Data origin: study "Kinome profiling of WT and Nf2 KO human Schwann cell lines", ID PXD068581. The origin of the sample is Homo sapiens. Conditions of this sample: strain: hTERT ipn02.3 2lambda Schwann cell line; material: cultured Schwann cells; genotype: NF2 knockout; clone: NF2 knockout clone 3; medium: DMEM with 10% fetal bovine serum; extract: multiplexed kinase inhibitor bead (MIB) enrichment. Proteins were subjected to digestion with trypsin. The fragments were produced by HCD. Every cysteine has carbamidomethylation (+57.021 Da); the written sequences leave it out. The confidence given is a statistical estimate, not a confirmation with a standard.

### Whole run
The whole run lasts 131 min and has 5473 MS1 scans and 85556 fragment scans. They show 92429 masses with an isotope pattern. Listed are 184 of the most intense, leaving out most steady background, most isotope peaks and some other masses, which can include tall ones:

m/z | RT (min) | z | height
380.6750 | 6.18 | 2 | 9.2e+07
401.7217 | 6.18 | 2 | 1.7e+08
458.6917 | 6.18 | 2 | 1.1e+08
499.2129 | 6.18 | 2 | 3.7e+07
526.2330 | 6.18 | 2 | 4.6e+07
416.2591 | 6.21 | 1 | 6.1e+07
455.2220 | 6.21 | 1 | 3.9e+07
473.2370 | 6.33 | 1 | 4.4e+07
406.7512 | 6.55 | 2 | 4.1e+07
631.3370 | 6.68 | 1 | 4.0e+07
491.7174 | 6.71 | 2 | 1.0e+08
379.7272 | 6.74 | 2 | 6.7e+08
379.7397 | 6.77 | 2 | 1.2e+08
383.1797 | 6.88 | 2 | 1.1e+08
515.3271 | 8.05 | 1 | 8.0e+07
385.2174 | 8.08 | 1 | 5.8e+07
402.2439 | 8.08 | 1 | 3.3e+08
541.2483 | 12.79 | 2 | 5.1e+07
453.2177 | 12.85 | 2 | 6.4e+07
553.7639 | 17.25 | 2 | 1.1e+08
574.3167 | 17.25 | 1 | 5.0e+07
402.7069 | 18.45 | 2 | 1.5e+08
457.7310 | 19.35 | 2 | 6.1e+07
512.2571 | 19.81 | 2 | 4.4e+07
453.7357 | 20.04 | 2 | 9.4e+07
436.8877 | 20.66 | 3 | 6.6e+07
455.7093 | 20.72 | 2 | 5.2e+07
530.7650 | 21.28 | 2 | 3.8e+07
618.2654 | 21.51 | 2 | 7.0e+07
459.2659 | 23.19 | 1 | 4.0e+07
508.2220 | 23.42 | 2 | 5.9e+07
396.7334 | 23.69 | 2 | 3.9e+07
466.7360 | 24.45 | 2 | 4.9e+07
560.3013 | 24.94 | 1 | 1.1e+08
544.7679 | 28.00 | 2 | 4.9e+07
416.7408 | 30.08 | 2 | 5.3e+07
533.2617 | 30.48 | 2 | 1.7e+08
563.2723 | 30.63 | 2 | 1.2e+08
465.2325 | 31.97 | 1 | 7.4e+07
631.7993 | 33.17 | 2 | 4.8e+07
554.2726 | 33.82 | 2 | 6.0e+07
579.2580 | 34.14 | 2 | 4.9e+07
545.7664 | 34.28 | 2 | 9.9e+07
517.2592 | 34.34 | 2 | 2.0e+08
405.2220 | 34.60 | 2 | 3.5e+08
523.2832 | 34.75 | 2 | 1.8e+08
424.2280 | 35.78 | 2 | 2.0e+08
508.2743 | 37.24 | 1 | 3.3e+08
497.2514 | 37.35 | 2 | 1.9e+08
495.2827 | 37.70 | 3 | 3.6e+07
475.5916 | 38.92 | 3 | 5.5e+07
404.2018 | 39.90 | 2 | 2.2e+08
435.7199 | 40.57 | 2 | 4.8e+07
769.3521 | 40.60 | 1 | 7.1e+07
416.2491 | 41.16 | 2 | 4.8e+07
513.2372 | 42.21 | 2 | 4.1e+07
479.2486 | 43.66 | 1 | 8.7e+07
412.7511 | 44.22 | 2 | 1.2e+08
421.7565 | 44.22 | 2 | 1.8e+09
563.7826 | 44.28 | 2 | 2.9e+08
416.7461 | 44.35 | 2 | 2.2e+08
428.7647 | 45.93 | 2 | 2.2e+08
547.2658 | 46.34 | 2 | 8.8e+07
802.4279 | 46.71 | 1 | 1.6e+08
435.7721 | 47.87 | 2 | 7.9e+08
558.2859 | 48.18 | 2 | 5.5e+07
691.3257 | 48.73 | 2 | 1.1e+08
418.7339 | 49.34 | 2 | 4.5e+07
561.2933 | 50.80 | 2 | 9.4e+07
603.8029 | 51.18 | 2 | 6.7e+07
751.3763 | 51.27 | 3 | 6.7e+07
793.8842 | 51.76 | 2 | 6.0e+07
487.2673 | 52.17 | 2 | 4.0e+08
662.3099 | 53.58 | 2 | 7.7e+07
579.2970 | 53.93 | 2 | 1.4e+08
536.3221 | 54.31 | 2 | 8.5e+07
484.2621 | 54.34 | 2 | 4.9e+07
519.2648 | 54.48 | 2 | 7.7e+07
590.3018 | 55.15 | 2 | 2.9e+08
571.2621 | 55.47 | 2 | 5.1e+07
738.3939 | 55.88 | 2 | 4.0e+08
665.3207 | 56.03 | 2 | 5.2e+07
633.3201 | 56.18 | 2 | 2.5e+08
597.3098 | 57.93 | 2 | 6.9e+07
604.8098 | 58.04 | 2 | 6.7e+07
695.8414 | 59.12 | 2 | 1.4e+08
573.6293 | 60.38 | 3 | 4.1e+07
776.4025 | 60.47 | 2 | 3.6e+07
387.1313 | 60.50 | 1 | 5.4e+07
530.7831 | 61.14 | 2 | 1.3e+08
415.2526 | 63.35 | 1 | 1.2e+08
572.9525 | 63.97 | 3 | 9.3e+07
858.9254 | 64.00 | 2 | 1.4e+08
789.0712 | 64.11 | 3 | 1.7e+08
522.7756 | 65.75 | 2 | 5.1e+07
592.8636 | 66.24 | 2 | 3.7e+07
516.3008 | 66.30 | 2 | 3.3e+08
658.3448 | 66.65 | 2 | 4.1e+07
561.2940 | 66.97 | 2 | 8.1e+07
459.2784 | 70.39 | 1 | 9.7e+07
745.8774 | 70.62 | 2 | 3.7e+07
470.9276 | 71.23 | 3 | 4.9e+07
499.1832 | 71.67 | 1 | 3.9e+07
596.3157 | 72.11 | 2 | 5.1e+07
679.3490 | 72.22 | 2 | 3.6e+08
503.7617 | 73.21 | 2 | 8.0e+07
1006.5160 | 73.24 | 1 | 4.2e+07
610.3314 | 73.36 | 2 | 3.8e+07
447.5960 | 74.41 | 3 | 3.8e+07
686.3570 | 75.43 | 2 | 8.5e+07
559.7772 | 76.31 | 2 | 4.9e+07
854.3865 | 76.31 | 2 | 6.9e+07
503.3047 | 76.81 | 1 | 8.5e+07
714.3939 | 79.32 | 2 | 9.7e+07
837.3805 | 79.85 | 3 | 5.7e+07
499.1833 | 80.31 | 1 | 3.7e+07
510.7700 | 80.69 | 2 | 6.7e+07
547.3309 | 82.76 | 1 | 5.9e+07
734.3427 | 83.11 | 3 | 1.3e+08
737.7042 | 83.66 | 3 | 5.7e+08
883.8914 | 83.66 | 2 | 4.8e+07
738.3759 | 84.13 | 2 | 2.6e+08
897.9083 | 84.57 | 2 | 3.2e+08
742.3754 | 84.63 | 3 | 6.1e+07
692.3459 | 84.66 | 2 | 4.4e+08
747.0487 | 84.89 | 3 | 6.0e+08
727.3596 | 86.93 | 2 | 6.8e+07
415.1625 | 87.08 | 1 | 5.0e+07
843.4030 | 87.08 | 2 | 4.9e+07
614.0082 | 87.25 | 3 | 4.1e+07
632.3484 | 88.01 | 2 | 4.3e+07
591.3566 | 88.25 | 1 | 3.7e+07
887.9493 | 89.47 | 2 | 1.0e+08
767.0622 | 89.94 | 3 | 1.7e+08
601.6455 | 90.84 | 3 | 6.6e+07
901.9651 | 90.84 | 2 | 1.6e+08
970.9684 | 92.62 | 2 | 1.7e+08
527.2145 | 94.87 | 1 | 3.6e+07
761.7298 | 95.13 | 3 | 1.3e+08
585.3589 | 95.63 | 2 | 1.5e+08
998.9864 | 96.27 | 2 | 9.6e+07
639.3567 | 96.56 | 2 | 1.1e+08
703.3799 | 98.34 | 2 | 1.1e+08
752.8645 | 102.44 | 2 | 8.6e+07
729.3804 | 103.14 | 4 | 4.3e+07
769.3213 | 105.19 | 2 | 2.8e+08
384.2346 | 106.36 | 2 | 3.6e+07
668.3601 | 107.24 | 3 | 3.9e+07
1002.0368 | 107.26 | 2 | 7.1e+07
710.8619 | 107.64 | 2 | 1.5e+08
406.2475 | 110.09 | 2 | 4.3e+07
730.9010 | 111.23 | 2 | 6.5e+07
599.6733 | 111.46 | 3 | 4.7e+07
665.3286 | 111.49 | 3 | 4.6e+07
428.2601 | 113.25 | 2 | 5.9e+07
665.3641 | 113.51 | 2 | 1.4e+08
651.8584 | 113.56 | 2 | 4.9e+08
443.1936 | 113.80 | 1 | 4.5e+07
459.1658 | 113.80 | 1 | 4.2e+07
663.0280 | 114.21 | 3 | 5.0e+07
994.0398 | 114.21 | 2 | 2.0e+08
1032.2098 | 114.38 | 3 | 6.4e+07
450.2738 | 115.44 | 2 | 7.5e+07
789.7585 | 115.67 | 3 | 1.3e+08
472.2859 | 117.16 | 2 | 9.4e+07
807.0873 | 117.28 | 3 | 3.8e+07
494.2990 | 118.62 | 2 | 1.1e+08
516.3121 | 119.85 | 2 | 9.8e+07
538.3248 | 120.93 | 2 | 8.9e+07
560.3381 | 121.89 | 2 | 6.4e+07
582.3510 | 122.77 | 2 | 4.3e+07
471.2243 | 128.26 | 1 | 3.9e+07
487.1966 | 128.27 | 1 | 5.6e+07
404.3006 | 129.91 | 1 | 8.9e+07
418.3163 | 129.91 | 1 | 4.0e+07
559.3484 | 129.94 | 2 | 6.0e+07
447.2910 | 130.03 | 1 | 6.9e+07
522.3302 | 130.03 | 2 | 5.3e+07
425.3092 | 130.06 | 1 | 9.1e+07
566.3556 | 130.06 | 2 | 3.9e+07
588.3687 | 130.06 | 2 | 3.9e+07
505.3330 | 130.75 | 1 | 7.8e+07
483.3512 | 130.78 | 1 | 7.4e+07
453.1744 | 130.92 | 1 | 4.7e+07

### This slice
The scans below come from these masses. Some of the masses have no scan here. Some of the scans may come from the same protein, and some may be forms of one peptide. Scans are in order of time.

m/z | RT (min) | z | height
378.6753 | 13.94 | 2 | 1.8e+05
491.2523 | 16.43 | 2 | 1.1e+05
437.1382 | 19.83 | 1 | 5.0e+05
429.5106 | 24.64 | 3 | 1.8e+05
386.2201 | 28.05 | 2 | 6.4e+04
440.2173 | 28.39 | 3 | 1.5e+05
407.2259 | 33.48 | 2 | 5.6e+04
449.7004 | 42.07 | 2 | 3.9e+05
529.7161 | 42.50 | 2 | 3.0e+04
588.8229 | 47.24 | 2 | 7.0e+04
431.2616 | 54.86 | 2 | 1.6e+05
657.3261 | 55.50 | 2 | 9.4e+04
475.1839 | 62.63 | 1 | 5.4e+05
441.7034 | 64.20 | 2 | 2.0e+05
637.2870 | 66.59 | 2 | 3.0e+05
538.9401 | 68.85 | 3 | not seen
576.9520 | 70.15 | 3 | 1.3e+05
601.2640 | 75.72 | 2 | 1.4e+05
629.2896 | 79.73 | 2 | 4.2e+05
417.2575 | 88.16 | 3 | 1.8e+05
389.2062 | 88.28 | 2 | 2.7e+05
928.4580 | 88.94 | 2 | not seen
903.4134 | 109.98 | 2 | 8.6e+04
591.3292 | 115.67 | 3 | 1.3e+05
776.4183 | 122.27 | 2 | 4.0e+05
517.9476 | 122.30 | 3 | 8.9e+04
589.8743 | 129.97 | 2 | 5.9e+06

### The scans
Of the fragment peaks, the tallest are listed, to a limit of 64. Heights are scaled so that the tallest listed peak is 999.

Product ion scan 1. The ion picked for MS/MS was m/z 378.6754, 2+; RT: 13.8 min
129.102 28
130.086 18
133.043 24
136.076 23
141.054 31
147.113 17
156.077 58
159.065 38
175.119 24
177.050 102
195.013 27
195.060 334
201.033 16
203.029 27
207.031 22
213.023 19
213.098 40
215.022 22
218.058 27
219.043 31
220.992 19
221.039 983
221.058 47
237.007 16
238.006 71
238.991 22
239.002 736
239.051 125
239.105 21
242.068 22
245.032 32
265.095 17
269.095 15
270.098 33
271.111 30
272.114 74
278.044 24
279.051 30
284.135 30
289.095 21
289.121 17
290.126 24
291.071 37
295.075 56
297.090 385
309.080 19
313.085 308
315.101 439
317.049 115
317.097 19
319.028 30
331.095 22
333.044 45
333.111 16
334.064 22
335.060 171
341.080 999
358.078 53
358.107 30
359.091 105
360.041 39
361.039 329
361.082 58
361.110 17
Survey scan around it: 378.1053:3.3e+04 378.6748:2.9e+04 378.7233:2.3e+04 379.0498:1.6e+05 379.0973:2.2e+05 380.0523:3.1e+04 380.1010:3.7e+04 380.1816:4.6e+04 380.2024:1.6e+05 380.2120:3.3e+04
Peak identities: no assignments
Likeliest peptide: unknown

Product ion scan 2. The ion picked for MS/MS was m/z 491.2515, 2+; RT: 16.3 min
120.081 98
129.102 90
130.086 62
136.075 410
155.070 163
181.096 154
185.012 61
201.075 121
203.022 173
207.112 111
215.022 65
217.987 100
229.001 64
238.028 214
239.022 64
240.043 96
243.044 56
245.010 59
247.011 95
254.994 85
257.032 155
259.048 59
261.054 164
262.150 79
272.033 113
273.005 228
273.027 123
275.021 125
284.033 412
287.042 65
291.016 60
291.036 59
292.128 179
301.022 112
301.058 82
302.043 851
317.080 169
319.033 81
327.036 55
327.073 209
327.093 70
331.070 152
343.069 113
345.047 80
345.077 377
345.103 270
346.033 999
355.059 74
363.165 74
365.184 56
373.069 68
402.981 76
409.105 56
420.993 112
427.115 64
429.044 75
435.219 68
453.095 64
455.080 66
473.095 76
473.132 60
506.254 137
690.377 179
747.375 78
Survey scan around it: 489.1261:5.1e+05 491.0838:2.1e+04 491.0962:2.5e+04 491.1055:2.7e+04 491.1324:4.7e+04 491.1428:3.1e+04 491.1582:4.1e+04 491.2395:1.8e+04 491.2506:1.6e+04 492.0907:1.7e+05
Peak identities: y1-H2O (129.102) | y1-NH3 (130.086) | imm Y (136.075) | b2 (292.128) | b3 (363.165) | y4 (435.219) | y5 (506.254) | y7 (690.377)
Likeliest peptide: YQAIASNSK
ID confidence: very likely, 90%
Protein: Erlin-1 (ERLIN1, O75477)

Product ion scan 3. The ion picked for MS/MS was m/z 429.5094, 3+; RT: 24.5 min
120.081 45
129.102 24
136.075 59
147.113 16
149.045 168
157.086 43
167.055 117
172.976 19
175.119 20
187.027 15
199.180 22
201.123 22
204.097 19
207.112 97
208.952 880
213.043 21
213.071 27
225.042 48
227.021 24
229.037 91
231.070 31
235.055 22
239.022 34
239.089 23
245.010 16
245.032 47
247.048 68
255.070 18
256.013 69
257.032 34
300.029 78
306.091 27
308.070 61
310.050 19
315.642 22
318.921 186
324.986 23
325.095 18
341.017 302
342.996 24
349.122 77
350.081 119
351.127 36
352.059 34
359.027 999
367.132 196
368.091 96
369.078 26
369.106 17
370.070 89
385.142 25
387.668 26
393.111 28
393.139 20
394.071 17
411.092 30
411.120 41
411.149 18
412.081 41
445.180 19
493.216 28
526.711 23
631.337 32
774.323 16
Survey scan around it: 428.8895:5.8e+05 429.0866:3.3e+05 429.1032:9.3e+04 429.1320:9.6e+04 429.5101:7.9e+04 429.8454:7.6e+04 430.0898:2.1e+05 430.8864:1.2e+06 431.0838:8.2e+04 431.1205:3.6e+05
Peak identities: imm F (120.081) | imm Y (136.075) | y1 (175.119) | a2 (207.112) | y5 2+ (315.642) | y7 2+ (387.668) | y8 2+ (445.180) | y4 (493.216) | y9 2+ (526.711) | y7 (774.323)
Likeliest peptide: SFYDGSHSCAR
ID confidence: likely, 75%
Protein: S-methyl-5'-thioadenosine phosphorylase (MTAP, Q13126), if the peptide is right

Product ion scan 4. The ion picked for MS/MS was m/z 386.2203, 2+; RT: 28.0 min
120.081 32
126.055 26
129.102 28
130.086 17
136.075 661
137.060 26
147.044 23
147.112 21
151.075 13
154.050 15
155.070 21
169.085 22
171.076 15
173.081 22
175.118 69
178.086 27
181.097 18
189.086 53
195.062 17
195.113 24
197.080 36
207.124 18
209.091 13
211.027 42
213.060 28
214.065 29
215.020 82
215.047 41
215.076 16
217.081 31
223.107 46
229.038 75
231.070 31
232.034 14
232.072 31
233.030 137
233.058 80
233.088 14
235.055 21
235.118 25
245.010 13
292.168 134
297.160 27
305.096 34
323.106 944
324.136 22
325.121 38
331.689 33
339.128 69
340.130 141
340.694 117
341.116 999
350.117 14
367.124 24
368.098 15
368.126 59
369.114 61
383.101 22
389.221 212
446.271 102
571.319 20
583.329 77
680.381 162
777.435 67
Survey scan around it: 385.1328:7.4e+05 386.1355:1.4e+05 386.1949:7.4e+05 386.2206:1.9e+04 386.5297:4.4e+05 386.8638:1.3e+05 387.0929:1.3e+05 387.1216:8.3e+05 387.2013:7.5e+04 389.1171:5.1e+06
Peak identities: no assignments
Likeliest peptide: none found

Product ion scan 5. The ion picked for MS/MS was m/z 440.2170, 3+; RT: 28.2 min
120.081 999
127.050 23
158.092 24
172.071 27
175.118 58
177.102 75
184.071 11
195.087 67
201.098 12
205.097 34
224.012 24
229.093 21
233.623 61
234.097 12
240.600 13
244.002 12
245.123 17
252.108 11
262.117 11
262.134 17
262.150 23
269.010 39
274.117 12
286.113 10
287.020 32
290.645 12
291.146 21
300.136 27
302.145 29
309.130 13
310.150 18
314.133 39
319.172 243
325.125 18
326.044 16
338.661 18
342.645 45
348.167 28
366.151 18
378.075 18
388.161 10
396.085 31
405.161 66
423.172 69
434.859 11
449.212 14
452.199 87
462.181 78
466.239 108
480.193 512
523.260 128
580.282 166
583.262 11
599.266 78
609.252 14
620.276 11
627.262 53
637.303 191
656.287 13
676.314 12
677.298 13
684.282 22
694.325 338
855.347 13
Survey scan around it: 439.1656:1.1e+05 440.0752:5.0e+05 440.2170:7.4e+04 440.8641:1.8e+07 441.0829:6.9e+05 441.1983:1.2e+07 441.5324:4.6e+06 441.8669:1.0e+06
Peak identities: imm F (120.081) | y1-NH3 (158.092) | y1 (175.118) | internal-GF-CO (177.102) | internal-GF (205.097) | y4 2+ (233.623) | y2-NH3 (245.123) | internal-GGF (262.117) | y5 2+ (262.134) | y2 (262.150) | y6 2+ (290.645) | y3-NH3 (302.145) | y3 (319.172) | y4-NH3 (449.212) | y4 (466.239) | y5 (523.260) | y6 (580.282)
Likeliest peptide: YGFRSGAGGFGSR
ID confidence: very likely, 85%
Protein: Keratin, type II cytoskeletal 3 (KRT3, P12035) (or a close relative), a common contaminant

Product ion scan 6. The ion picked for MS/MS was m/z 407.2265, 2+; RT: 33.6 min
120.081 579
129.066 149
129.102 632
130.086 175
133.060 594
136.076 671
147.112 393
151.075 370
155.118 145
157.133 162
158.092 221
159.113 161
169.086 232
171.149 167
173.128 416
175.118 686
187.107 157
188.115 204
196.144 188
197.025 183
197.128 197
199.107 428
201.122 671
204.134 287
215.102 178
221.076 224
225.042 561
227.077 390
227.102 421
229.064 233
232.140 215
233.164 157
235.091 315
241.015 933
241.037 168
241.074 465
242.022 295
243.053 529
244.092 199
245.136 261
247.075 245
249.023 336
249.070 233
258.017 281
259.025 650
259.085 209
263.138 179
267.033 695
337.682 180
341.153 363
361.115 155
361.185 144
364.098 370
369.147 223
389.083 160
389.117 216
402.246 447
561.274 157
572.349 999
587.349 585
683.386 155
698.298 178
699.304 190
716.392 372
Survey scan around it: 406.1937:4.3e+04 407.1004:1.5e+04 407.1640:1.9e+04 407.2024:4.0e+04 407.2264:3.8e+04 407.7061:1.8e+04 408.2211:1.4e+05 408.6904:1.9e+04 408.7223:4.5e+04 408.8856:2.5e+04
Peak identities: y1-NH3 (158.092) | y1 (175.118) | a2 (199.107) | b2 (227.102) | y2 (232.140) | y3 (361.185) | y5 (587.349) | y6 (716.392)
Likeliest peptide: PEILEGR
ID confidence: likely, 75%
Protein: S-methyl-5'-thioadenosine phosphorylase (MTAP, Q13126), if the peptide is right

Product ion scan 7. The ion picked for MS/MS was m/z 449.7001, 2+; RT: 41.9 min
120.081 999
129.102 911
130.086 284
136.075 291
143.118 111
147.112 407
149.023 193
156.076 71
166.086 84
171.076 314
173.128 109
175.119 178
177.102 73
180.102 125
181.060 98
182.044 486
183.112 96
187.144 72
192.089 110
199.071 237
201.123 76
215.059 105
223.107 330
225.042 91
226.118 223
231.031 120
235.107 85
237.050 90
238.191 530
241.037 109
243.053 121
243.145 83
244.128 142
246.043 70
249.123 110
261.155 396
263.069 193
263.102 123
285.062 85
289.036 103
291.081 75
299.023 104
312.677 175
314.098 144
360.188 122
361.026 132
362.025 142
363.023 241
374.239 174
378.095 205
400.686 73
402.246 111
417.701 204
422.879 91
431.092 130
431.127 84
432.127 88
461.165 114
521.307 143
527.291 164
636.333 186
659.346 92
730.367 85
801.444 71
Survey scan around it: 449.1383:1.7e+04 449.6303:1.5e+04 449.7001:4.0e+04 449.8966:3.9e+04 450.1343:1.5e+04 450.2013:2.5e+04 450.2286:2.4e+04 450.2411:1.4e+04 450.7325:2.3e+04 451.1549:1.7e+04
Peak identities: imm F (120.081) | y1-H2O (129.102) | y1-NH3 (130.086) | y1 (147.112) | b2-CH4SO (199.071) | y2-H2O (243.145) | y2-NH3 (244.128) | y2 (261.155) | b2 (263.069) | b3-CH4SO (314.098) | y3 (374.239) | b3 (378.095) | p-CH4SO 2+ (417.701) | b4-CH4SO (461.165) | y4 (521.307) | y5 (636.333)
Likeliest peptide: DM(ox)DFLNK
ID confidence: near certain, 99%
Protein: Phosphatidylinositol 5-phosphate 4-kinase type-2 gamma (PIP4K2C, Q8TBX8)

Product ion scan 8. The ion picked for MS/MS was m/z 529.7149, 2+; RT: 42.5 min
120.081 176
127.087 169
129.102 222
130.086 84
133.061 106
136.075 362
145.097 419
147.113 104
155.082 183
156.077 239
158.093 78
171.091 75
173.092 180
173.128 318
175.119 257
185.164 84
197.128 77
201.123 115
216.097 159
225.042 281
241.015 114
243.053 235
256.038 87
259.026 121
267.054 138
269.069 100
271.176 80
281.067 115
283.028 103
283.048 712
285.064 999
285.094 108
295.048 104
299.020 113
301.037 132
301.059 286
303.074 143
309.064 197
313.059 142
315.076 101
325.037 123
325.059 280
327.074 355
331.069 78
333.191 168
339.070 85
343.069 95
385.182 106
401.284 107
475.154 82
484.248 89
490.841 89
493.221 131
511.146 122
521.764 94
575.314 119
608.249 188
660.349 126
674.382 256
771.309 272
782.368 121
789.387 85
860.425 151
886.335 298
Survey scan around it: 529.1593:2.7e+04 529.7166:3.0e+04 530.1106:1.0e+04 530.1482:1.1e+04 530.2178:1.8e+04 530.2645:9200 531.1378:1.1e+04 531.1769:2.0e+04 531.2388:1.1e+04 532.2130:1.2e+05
Peak identities: y1-H2O (129.102) | y1-NH3 (130.086) | imm Y (136.075) | a2 (145.097) | y1 (147.113) | b2-H2O (155.082) | b2 (173.092) | y2 (333.191) | y3 (493.221) | y4 (608.249) | y5 (771.309) | y6 (886.335)
Likeliest peptide: ATDYDCWK
ID confidence: near certain, 99%
Protein: S-methyl-5'-thioadenosine phosphorylase (MTAP, Q13126)

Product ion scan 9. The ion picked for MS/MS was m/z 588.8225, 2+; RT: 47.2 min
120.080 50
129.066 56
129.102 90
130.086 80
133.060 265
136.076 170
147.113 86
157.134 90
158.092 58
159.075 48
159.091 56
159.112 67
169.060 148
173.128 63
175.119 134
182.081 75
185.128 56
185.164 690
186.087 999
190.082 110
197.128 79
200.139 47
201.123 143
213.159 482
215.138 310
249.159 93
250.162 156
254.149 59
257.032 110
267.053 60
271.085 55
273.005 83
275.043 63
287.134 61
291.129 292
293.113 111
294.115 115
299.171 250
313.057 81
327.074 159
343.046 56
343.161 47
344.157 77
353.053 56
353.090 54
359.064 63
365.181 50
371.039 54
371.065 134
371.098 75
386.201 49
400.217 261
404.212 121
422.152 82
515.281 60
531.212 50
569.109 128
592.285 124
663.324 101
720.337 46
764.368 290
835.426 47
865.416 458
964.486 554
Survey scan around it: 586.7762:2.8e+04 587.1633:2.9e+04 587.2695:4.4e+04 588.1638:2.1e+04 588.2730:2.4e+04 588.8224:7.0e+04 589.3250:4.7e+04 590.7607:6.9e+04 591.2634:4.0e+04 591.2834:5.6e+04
Peak identities: y1-NH3 (158.092) | y1 (175.119) | a2 (185.164) | b2 (213.159) | y5 (592.285) | y6 (663.324) | y7 (764.368) | y8 (865.416) | y9 (964.486)
Likeliest peptide: VIVTTACGSLR
ID confidence: near certain, 99%
Protein: S-methyl-5'-thioadenosine phosphorylase (MTAP, Q13126)

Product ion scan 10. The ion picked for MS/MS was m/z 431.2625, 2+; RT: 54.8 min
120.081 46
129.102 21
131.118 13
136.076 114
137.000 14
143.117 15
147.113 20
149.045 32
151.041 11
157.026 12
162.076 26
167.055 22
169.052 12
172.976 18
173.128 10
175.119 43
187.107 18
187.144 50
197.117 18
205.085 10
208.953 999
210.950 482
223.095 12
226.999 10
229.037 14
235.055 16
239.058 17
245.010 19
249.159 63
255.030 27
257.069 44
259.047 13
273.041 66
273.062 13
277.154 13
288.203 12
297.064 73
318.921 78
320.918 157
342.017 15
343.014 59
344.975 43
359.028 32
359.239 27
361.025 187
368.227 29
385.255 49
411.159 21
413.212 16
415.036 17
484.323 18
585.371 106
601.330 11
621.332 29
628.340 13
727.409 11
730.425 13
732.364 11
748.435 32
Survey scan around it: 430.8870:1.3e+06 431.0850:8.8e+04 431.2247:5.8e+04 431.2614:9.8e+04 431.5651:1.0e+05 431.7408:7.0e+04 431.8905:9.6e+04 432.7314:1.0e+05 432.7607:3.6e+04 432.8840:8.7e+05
Peak identities: imm Y (136.076) | y1 (175.119) | a2 (249.159) | b2 (277.154) | y2 (288.203) | y3-NH3 (368.227) | y3 (385.255) | y4 (484.323) | y5 (585.371) | y6-H2O (730.425) | y6 (748.435)
Likeliest peptide: LYTVPIR
ID confidence: very likely, 90%
Protein: Caveolin-1 (CAV1, Q03135)

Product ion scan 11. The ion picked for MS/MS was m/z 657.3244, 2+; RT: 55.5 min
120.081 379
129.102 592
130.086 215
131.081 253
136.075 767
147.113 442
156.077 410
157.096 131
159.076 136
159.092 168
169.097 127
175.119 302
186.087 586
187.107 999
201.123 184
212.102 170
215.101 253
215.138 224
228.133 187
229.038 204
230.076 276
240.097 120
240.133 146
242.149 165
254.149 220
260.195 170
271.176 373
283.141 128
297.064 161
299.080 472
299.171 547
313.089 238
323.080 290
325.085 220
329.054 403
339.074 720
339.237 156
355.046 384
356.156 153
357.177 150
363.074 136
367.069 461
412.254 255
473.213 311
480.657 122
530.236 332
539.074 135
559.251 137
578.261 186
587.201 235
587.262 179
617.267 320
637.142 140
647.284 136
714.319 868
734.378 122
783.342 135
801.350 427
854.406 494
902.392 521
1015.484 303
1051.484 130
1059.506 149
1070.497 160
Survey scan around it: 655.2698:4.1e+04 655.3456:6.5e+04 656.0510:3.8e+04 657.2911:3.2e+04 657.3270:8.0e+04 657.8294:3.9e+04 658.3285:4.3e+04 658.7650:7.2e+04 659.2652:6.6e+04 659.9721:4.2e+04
Peak identities: imm Y (136.075) | y1 (156.077) | b3 (186.087) | internal-GPG (212.102) | internal-GAL (242.149) | a4 (271.176) | b4 (299.171) | b5 (412.254) | y4 (473.213) | y5 (530.236) | internal-PSGPGY (559.251) | y6 (617.267) | y7 (714.319) | y8-H2O (783.342) | y8 (801.350) | y9 (902.392) | y10 (1015.484)
Likeliest peptide: GGALLTSPSGPGYH
ID confidence: near certain, 99%
Protein: Erlin-1 (ERLIN1, O75477)

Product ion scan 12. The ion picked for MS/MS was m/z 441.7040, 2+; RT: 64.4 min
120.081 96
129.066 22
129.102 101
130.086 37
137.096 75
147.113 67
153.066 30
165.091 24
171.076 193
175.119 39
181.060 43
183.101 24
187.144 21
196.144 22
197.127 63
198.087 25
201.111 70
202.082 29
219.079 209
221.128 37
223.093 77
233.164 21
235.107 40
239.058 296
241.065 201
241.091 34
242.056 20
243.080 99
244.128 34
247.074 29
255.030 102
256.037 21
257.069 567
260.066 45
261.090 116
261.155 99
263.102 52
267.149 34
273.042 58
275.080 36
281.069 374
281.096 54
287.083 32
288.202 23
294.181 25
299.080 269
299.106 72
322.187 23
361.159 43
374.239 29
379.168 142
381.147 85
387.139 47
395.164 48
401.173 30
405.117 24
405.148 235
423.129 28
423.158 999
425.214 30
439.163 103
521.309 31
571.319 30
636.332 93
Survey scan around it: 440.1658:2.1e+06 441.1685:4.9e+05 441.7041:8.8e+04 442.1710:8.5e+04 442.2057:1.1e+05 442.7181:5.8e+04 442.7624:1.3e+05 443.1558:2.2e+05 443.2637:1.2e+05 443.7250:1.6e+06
Compared with scan 7, the neutral mass is about 15.99 Da lighter. Shared peaks include scan 7's y1, y2, y3, y4 and y5. Shifted by that mass: scan 7's b2 to 247.074.
Peak identities: imm F (120.081) | y1-H2O (129.102) | y1-NH3 (130.086) | y1 (147.113) | a2 (219.079) | y2-NH3 (244.128) | b2 (247.074) | y2 (261.155) | y3 (374.239) | y4 (521.309) | y5 (636.332)
Likeliest peptide: DMDFLNK
ID confidence: very likely, 90%
Protein: Phosphatidylinositol 5-phosphate 4-kinase type-2 gamma (PIP4K2C, Q8TBX8)

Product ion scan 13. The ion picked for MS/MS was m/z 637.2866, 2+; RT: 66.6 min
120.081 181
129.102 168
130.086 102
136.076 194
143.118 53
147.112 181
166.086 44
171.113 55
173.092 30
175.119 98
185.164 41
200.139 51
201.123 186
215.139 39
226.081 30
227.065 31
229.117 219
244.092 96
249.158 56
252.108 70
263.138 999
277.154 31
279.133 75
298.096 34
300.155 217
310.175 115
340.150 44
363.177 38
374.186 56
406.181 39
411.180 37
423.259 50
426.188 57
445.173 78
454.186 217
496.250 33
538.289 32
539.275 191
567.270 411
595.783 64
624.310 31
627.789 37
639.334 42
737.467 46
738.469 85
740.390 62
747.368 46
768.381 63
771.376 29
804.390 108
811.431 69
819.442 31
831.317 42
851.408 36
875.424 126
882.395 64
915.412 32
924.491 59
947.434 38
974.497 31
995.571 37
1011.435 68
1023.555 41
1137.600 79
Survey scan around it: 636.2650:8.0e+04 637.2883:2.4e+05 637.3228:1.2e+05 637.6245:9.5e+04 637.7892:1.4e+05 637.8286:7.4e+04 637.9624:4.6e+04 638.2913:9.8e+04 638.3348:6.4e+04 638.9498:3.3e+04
Peak identities: imm F (120.081) | a2 (129.102) | y1 (166.086) | y2 (263.138) | b7 2+ (406.181) | internal-CHI (411.180) | a4 (426.188) | internal-PM(ox)AE (445.173) | b4 (454.186) | a5 (539.275) | b5 (567.270) | b8 (882.395) | b9-CH4SO (947.434) | b9 (1011.435)
Likeliest peptide: GVCHIPM(ox)AEPF
ID confidence: near certain, 99%
Protein: S-methyl-5'-thioadenosine phosphorylase (MTAP, Q13126)

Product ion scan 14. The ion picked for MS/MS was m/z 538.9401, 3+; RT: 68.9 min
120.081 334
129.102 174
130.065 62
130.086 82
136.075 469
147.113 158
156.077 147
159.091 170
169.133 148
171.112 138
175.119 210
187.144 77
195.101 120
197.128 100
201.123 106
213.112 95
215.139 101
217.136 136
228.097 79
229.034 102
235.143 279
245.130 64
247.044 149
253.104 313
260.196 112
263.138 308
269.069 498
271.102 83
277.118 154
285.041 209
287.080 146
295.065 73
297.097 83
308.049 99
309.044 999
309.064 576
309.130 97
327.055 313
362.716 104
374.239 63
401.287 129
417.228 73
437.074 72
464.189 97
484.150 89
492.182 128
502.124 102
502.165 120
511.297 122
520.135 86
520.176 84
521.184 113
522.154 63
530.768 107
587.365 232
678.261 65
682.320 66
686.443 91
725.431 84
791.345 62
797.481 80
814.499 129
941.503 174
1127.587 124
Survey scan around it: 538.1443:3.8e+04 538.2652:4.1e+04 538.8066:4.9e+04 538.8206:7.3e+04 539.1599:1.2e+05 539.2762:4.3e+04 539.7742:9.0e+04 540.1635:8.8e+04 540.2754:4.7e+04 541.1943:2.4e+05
Peak identities: y1-H2O (129.102) | y1-NH3 (130.086) | y1 (147.113) | imm W (159.091) | b2 (171.112) | y2 (260.196) | y3 (374.239) | y4 (511.297) | y6 (725.431) | y8 (941.503) | y9 (1127.587)
Likeliest peptide: IGSTEWSETLHNLK
ID confidence: very likely, 90%
Protein: S-methyl-5'-thioadenosine phosphorylase (MTAP, Q13126)

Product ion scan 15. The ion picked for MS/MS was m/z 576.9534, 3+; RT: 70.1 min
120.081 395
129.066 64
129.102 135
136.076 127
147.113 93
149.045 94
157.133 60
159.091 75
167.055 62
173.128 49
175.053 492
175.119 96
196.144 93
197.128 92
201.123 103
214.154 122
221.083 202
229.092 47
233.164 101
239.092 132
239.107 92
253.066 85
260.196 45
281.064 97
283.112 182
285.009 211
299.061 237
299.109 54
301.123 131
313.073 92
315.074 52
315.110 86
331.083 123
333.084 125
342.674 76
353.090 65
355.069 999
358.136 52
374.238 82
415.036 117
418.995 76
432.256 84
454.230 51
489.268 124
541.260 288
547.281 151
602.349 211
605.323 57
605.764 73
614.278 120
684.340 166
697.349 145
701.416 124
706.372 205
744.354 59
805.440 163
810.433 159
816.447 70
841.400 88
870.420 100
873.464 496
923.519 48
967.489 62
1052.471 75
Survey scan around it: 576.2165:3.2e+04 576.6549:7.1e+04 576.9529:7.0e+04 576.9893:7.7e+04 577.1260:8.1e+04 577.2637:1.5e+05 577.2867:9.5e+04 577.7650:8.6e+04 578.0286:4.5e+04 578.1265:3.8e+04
Peak identities: imm F (120.081) | imm W (159.091) | y1 (175.119) | a2 (214.154) | y6 2+ (342.674) | y4 (432.256) | y5 (547.281) | y10-NH3 2+ (605.764) | y10 2+ (614.278) | y6 (684.340) | y12 2+ (744.354) | y7 (870.420)
Likeliest peptide: QIFINNEWHDAVSR
ID confidence: very likely, 95%
Protein: Aldehyde dehydrogenase, mitochondrial (ALDH2, P05091)

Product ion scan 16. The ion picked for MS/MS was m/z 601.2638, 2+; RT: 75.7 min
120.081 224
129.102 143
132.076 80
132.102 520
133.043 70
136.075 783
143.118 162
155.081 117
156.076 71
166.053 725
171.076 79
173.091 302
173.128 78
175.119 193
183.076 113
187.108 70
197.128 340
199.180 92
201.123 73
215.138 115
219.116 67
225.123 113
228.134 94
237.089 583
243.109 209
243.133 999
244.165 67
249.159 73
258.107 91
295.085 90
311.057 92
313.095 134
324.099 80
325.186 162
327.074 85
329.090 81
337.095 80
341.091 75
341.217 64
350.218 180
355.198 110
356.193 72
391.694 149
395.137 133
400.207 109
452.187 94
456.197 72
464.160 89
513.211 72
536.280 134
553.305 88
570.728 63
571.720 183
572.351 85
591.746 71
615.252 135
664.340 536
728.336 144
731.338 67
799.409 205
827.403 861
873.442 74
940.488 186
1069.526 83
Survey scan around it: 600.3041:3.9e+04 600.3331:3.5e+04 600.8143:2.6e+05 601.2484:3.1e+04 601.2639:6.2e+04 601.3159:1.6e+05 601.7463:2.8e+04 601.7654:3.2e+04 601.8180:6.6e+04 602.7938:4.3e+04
Peak identities: imm C(cam) (133.043) | imm Y (136.075) | y1 (166.053) | a2 (173.091) | b2-H2O (183.076) | y2 (237.089) | b3 (258.107) | internal-CYA (395.137) | b5-H2O (513.211)
Likeliest peptide: EAGICYASIAM(ox)
ID confidence: long shot, 35%
Protein: S-methyl-5'-thioadenosine phosphorylase (MTAP, Q13126), if the peptide is right

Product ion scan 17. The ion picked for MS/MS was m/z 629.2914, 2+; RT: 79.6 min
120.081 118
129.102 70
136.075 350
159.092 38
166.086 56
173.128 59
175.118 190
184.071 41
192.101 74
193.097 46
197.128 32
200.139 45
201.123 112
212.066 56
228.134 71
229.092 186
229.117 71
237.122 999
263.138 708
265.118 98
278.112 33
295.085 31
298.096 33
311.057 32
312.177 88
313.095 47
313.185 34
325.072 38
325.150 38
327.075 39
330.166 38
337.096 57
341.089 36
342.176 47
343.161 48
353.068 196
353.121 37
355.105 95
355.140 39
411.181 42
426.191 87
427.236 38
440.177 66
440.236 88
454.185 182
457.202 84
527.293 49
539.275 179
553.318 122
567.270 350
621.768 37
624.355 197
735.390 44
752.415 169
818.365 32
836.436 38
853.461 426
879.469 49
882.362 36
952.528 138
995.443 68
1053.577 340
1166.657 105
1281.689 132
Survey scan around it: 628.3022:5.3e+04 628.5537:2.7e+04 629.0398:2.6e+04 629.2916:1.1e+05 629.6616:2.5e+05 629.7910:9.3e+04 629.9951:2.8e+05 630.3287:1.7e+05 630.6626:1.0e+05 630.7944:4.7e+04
Compared with scan 13, the neutral mass is about 15.99 Da lighter. Shared peaks include that scan's b4, b5, y1 and y2. Moved by the same mass: scan 13's b9 to 995.443.
Peak identities: imm F (120.081) | a2 (129.102) | y1 (166.086) | y2 (263.138) | internal-CHI (411.181) | a4 (426.191) | b4 (454.185) | a5 (539.275) | b5 (567.270) | b9 (995.443)
Likeliest peptide: GVCHIPMAEPF
ID confidence: toss-up, 50%
Protein: S-methyl-5'-thioadenosine phosphorylase (MTAP, Q13126), if the peptide is right

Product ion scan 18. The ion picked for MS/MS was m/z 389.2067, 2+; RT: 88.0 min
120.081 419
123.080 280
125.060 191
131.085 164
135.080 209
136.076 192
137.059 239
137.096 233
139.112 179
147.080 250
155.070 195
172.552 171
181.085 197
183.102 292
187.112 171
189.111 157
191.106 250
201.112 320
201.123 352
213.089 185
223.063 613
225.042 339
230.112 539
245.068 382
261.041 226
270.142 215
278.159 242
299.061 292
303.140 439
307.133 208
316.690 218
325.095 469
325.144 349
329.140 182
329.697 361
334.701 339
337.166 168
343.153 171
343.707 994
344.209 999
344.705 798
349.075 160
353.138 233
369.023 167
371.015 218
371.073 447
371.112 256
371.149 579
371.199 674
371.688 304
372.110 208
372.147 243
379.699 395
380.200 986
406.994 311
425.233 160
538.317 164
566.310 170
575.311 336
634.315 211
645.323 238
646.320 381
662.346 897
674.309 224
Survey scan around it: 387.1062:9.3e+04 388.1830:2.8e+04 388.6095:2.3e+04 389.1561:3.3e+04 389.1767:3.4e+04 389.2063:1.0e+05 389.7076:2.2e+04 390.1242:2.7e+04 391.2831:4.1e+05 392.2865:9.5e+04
Peak identities: no assignments
Likeliest peptide: not identified

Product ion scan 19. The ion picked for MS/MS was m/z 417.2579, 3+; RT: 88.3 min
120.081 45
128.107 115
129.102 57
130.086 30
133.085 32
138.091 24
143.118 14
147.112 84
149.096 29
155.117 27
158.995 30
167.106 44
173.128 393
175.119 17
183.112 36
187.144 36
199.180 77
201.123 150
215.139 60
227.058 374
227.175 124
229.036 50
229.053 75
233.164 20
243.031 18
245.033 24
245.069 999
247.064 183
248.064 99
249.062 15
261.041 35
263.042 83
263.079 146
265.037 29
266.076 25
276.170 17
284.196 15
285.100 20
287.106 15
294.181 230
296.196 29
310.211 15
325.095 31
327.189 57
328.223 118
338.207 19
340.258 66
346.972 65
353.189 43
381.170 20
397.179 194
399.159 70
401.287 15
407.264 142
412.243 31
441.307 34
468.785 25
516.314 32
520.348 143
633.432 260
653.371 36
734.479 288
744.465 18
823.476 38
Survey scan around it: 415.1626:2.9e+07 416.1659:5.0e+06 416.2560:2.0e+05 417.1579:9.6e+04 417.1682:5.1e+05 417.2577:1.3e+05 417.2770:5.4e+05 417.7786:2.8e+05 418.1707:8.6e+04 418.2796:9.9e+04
Peak identities: a2 (173.128) | y1 (175.119) | b2-H2O (183.112) | b2 (201.123) | b3-H2O (296.196) | y5 2+ (327.189) | y3 (401.287) | y7 2+ (412.243) | y8 2+ (468.785) | y4 (516.314) | y5 (653.371) | y7 (823.476)
Likeliest peptide: SLLLGIHDIIR
ID confidence: very likely, 90%
Protein: Phosphatidylinositol 5-phosphate 4-kinase type-2 gamma (PIP4K2C, Q8TBX8)

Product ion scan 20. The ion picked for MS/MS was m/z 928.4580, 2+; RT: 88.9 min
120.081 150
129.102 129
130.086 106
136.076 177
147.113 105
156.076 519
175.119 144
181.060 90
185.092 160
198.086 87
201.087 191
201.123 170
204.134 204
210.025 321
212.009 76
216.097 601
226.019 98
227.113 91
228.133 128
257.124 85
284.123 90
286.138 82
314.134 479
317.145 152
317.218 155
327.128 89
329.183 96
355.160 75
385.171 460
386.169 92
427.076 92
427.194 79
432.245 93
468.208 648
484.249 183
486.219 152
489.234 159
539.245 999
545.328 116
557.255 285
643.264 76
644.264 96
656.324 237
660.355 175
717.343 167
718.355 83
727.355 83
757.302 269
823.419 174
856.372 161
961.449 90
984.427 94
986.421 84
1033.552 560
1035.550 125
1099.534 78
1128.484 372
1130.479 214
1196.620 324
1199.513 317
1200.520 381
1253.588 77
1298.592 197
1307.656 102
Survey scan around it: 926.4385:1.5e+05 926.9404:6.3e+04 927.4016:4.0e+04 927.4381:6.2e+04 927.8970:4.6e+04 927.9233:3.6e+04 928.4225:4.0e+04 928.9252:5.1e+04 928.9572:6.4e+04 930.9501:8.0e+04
Peak identities: y1-H2O (129.102) | y1-NH3 (130.086) | imm Y (136.076) | y1 (147.113) | b2-H2O (198.086) | y2 (204.134) | b2 (216.097) | internal-DLG (286.138) | b3 (317.145) | y3 (317.218) | b4-H2O (386.169) | y4 (432.245) | internal-PLYD (489.234) | y5 (545.328) | b6-NH3 (643.264) | y6 (660.355) | internal-PLYDLD (717.343) | y12-NH3 2+ (718.355) | y7 (823.419) | y9 (1033.552) | y10 (1196.620) | y11-NH3 (1307.656)
Likeliest peptide: SQTSQQYPLYDLDLGK
ID confidence: near certain, 99%
Protein: Desmoplakin (DSP, P15924)

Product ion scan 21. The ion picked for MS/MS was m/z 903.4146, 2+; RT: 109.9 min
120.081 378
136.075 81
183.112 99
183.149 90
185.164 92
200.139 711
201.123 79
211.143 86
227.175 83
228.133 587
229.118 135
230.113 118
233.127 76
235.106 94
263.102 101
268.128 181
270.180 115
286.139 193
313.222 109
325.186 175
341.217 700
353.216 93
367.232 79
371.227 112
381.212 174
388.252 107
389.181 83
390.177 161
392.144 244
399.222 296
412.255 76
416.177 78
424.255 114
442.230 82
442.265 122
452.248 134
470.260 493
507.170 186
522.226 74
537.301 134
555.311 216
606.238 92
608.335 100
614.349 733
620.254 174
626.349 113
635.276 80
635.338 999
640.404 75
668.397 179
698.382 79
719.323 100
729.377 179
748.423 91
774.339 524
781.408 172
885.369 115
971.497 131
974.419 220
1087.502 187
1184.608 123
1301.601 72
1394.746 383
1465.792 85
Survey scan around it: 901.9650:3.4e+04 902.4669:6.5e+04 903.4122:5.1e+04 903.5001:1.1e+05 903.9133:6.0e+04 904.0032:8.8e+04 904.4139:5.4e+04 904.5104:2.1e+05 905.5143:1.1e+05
Peak identities: imm F (120.081) | a2 (201.123) | b2 (229.118) | y2-H2O (235.106) | y3 (390.177) | b5 (620.254) | b6 (719.323) | y7 (774.339) | y8-H2O (885.369) | y9 (974.419) | y10 (1087.502) | y12 (1301.601)
Likeliest peptide: IDFEDVIAEPEGTHSF
ID confidence: very likely, 90%
Protein: Caveolin-1 (CAV1, Q03135)

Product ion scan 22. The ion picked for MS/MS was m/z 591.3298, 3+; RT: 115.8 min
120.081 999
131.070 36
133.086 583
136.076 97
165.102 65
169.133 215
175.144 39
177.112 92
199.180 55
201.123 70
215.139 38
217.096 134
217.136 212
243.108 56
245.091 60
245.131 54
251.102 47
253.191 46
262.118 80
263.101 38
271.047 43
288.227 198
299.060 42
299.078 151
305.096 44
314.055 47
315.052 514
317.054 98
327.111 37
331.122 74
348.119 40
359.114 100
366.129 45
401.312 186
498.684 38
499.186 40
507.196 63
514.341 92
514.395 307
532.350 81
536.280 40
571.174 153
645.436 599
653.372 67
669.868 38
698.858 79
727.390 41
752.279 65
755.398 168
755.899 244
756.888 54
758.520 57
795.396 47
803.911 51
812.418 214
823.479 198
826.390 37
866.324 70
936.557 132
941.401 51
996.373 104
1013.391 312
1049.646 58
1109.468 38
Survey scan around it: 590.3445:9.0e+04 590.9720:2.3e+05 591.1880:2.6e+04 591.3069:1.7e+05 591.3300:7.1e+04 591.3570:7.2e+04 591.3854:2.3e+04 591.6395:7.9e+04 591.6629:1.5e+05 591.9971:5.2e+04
Peak identities: imm Y (136.076) | a2 (217.136) | b2 (245.131) | y5 (653.372) | y7 (823.479) | y8 (936.557) | y9 (1049.646)
Likeliest peptide: IMDYSLLLGIHDIIR
ID confidence: very likely, 90%
Protein: Phosphatidylinositol 5-phosphate 4-kinase type-2 gamma (PIP4K2C, Q8TBX8)

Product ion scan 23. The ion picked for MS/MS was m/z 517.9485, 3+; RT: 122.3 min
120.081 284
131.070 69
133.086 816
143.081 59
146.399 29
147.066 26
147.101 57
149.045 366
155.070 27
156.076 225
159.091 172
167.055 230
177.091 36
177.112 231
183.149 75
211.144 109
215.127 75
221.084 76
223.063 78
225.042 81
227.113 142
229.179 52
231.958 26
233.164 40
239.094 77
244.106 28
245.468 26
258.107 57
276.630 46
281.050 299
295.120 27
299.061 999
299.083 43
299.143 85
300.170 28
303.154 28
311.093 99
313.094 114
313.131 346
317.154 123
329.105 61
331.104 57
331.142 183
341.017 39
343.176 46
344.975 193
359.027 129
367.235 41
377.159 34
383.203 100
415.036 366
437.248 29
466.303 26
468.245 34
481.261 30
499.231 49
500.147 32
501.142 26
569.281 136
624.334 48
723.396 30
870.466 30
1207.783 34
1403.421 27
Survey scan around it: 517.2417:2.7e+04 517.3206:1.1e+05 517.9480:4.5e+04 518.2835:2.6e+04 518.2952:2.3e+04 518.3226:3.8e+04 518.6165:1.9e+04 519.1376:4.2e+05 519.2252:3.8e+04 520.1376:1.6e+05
Peak identities: imm F (120.081) | b2 (143.081) | y1 (156.076) | imm W (159.091) | y2 (227.113) | b3 (258.107) | y4 (383.203) | b5 (468.245) | y5 (569.281) | b7 (624.334) | b8 (723.396) | b9 (870.466)
Likeliest peptide: AADPLVGVFLWGVAH
ID confidence: near certain, 98%
Protein: Phosphatidylinositol 5-phosphate 4-kinase type-2 gamma (PIP4K2C, Q8TBX8)

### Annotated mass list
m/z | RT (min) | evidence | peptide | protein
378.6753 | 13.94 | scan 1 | unassigned | -
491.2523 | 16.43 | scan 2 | YQAIASNSK | ERLIN1
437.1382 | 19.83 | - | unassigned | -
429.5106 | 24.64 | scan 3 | SFYDGSHSCAR (uncertain) | MTAP, if the peptide is right
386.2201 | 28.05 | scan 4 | unassigned | -
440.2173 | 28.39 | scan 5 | YGFRSGAGGFGSR | KRT3 (or a close relative), a contaminant
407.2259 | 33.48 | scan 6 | PEILEGR (uncertain) | MTAP, if the peptide is right
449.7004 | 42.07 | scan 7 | DM(ox)DFLNK | PIP4K2C
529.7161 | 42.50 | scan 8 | ATDYDCWK | MTAP
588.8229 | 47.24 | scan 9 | VIVTTACGSLR | MTAP
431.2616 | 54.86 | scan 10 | LYTVPIR | CAV1
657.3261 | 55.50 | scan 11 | GGALLTSPSGPGYH | ERLIN1
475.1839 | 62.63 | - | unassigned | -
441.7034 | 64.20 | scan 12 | DMDFLNK | PIP4K2C
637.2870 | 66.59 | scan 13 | GVCHIPM(ox)AEPF | MTAP
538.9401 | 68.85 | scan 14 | IGSTEWSETLHNLK | MTAP
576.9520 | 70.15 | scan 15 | QIFINNEWHDAVSR | ALDH2
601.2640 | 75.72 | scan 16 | EAGICYASIAM(ox) (only a guess) | MTAP, if the peptide is right
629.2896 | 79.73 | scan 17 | GVCHIPMAEPF (uncertain) | MTAP, if the peptide is right
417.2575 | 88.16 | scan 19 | SLLLGIHDIIR | PIP4K2C
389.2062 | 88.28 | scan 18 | unassigned | -
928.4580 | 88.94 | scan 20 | SQTSQQYPLYDLDLGK | DSP
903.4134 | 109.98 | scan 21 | IDFEDVIAEPEGTHSF | CAV1
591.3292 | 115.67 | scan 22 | IMDYSLLLGIHDIIR | PIP4K2C
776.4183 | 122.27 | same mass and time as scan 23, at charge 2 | AADPLVGVFLWGVAH | PIP4K2C
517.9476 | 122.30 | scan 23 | AADPLVGVFLWGVAH | PIP4K2C
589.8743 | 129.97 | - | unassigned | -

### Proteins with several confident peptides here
- Scans 2 and 11: 2 peptides of Erlin-1 (ERLIN1, O75477). These scans cover residues 39-52 and 288-296 of its 348 residues.
- Scans 7, 12, 19, 22 and 23: 4 peptides of Phosphatidylinositol 5-phosphate 4-kinase type-2 gamma (PIP4K2C, Q8TBX8). These scans cover residues 43-57, 242-248 and 278-292 of its 421 residues.
- Scans 8, 9, 13 and 14: 4 peptides of S-methyl-5'-thioadenosine phosphorylase (MTAP, Q13126). These scans cover residues 89-99, 134-144, 218-225 and 258-271 of its 283 residues. Scans 3, 6, 16 and 17 may belong here too.
- Scans 10 and 21: 2 peptides of Caveolin-1 (CAV1, Q03135). These scans cover residues 13-19 and 66-81 of its 178 residues.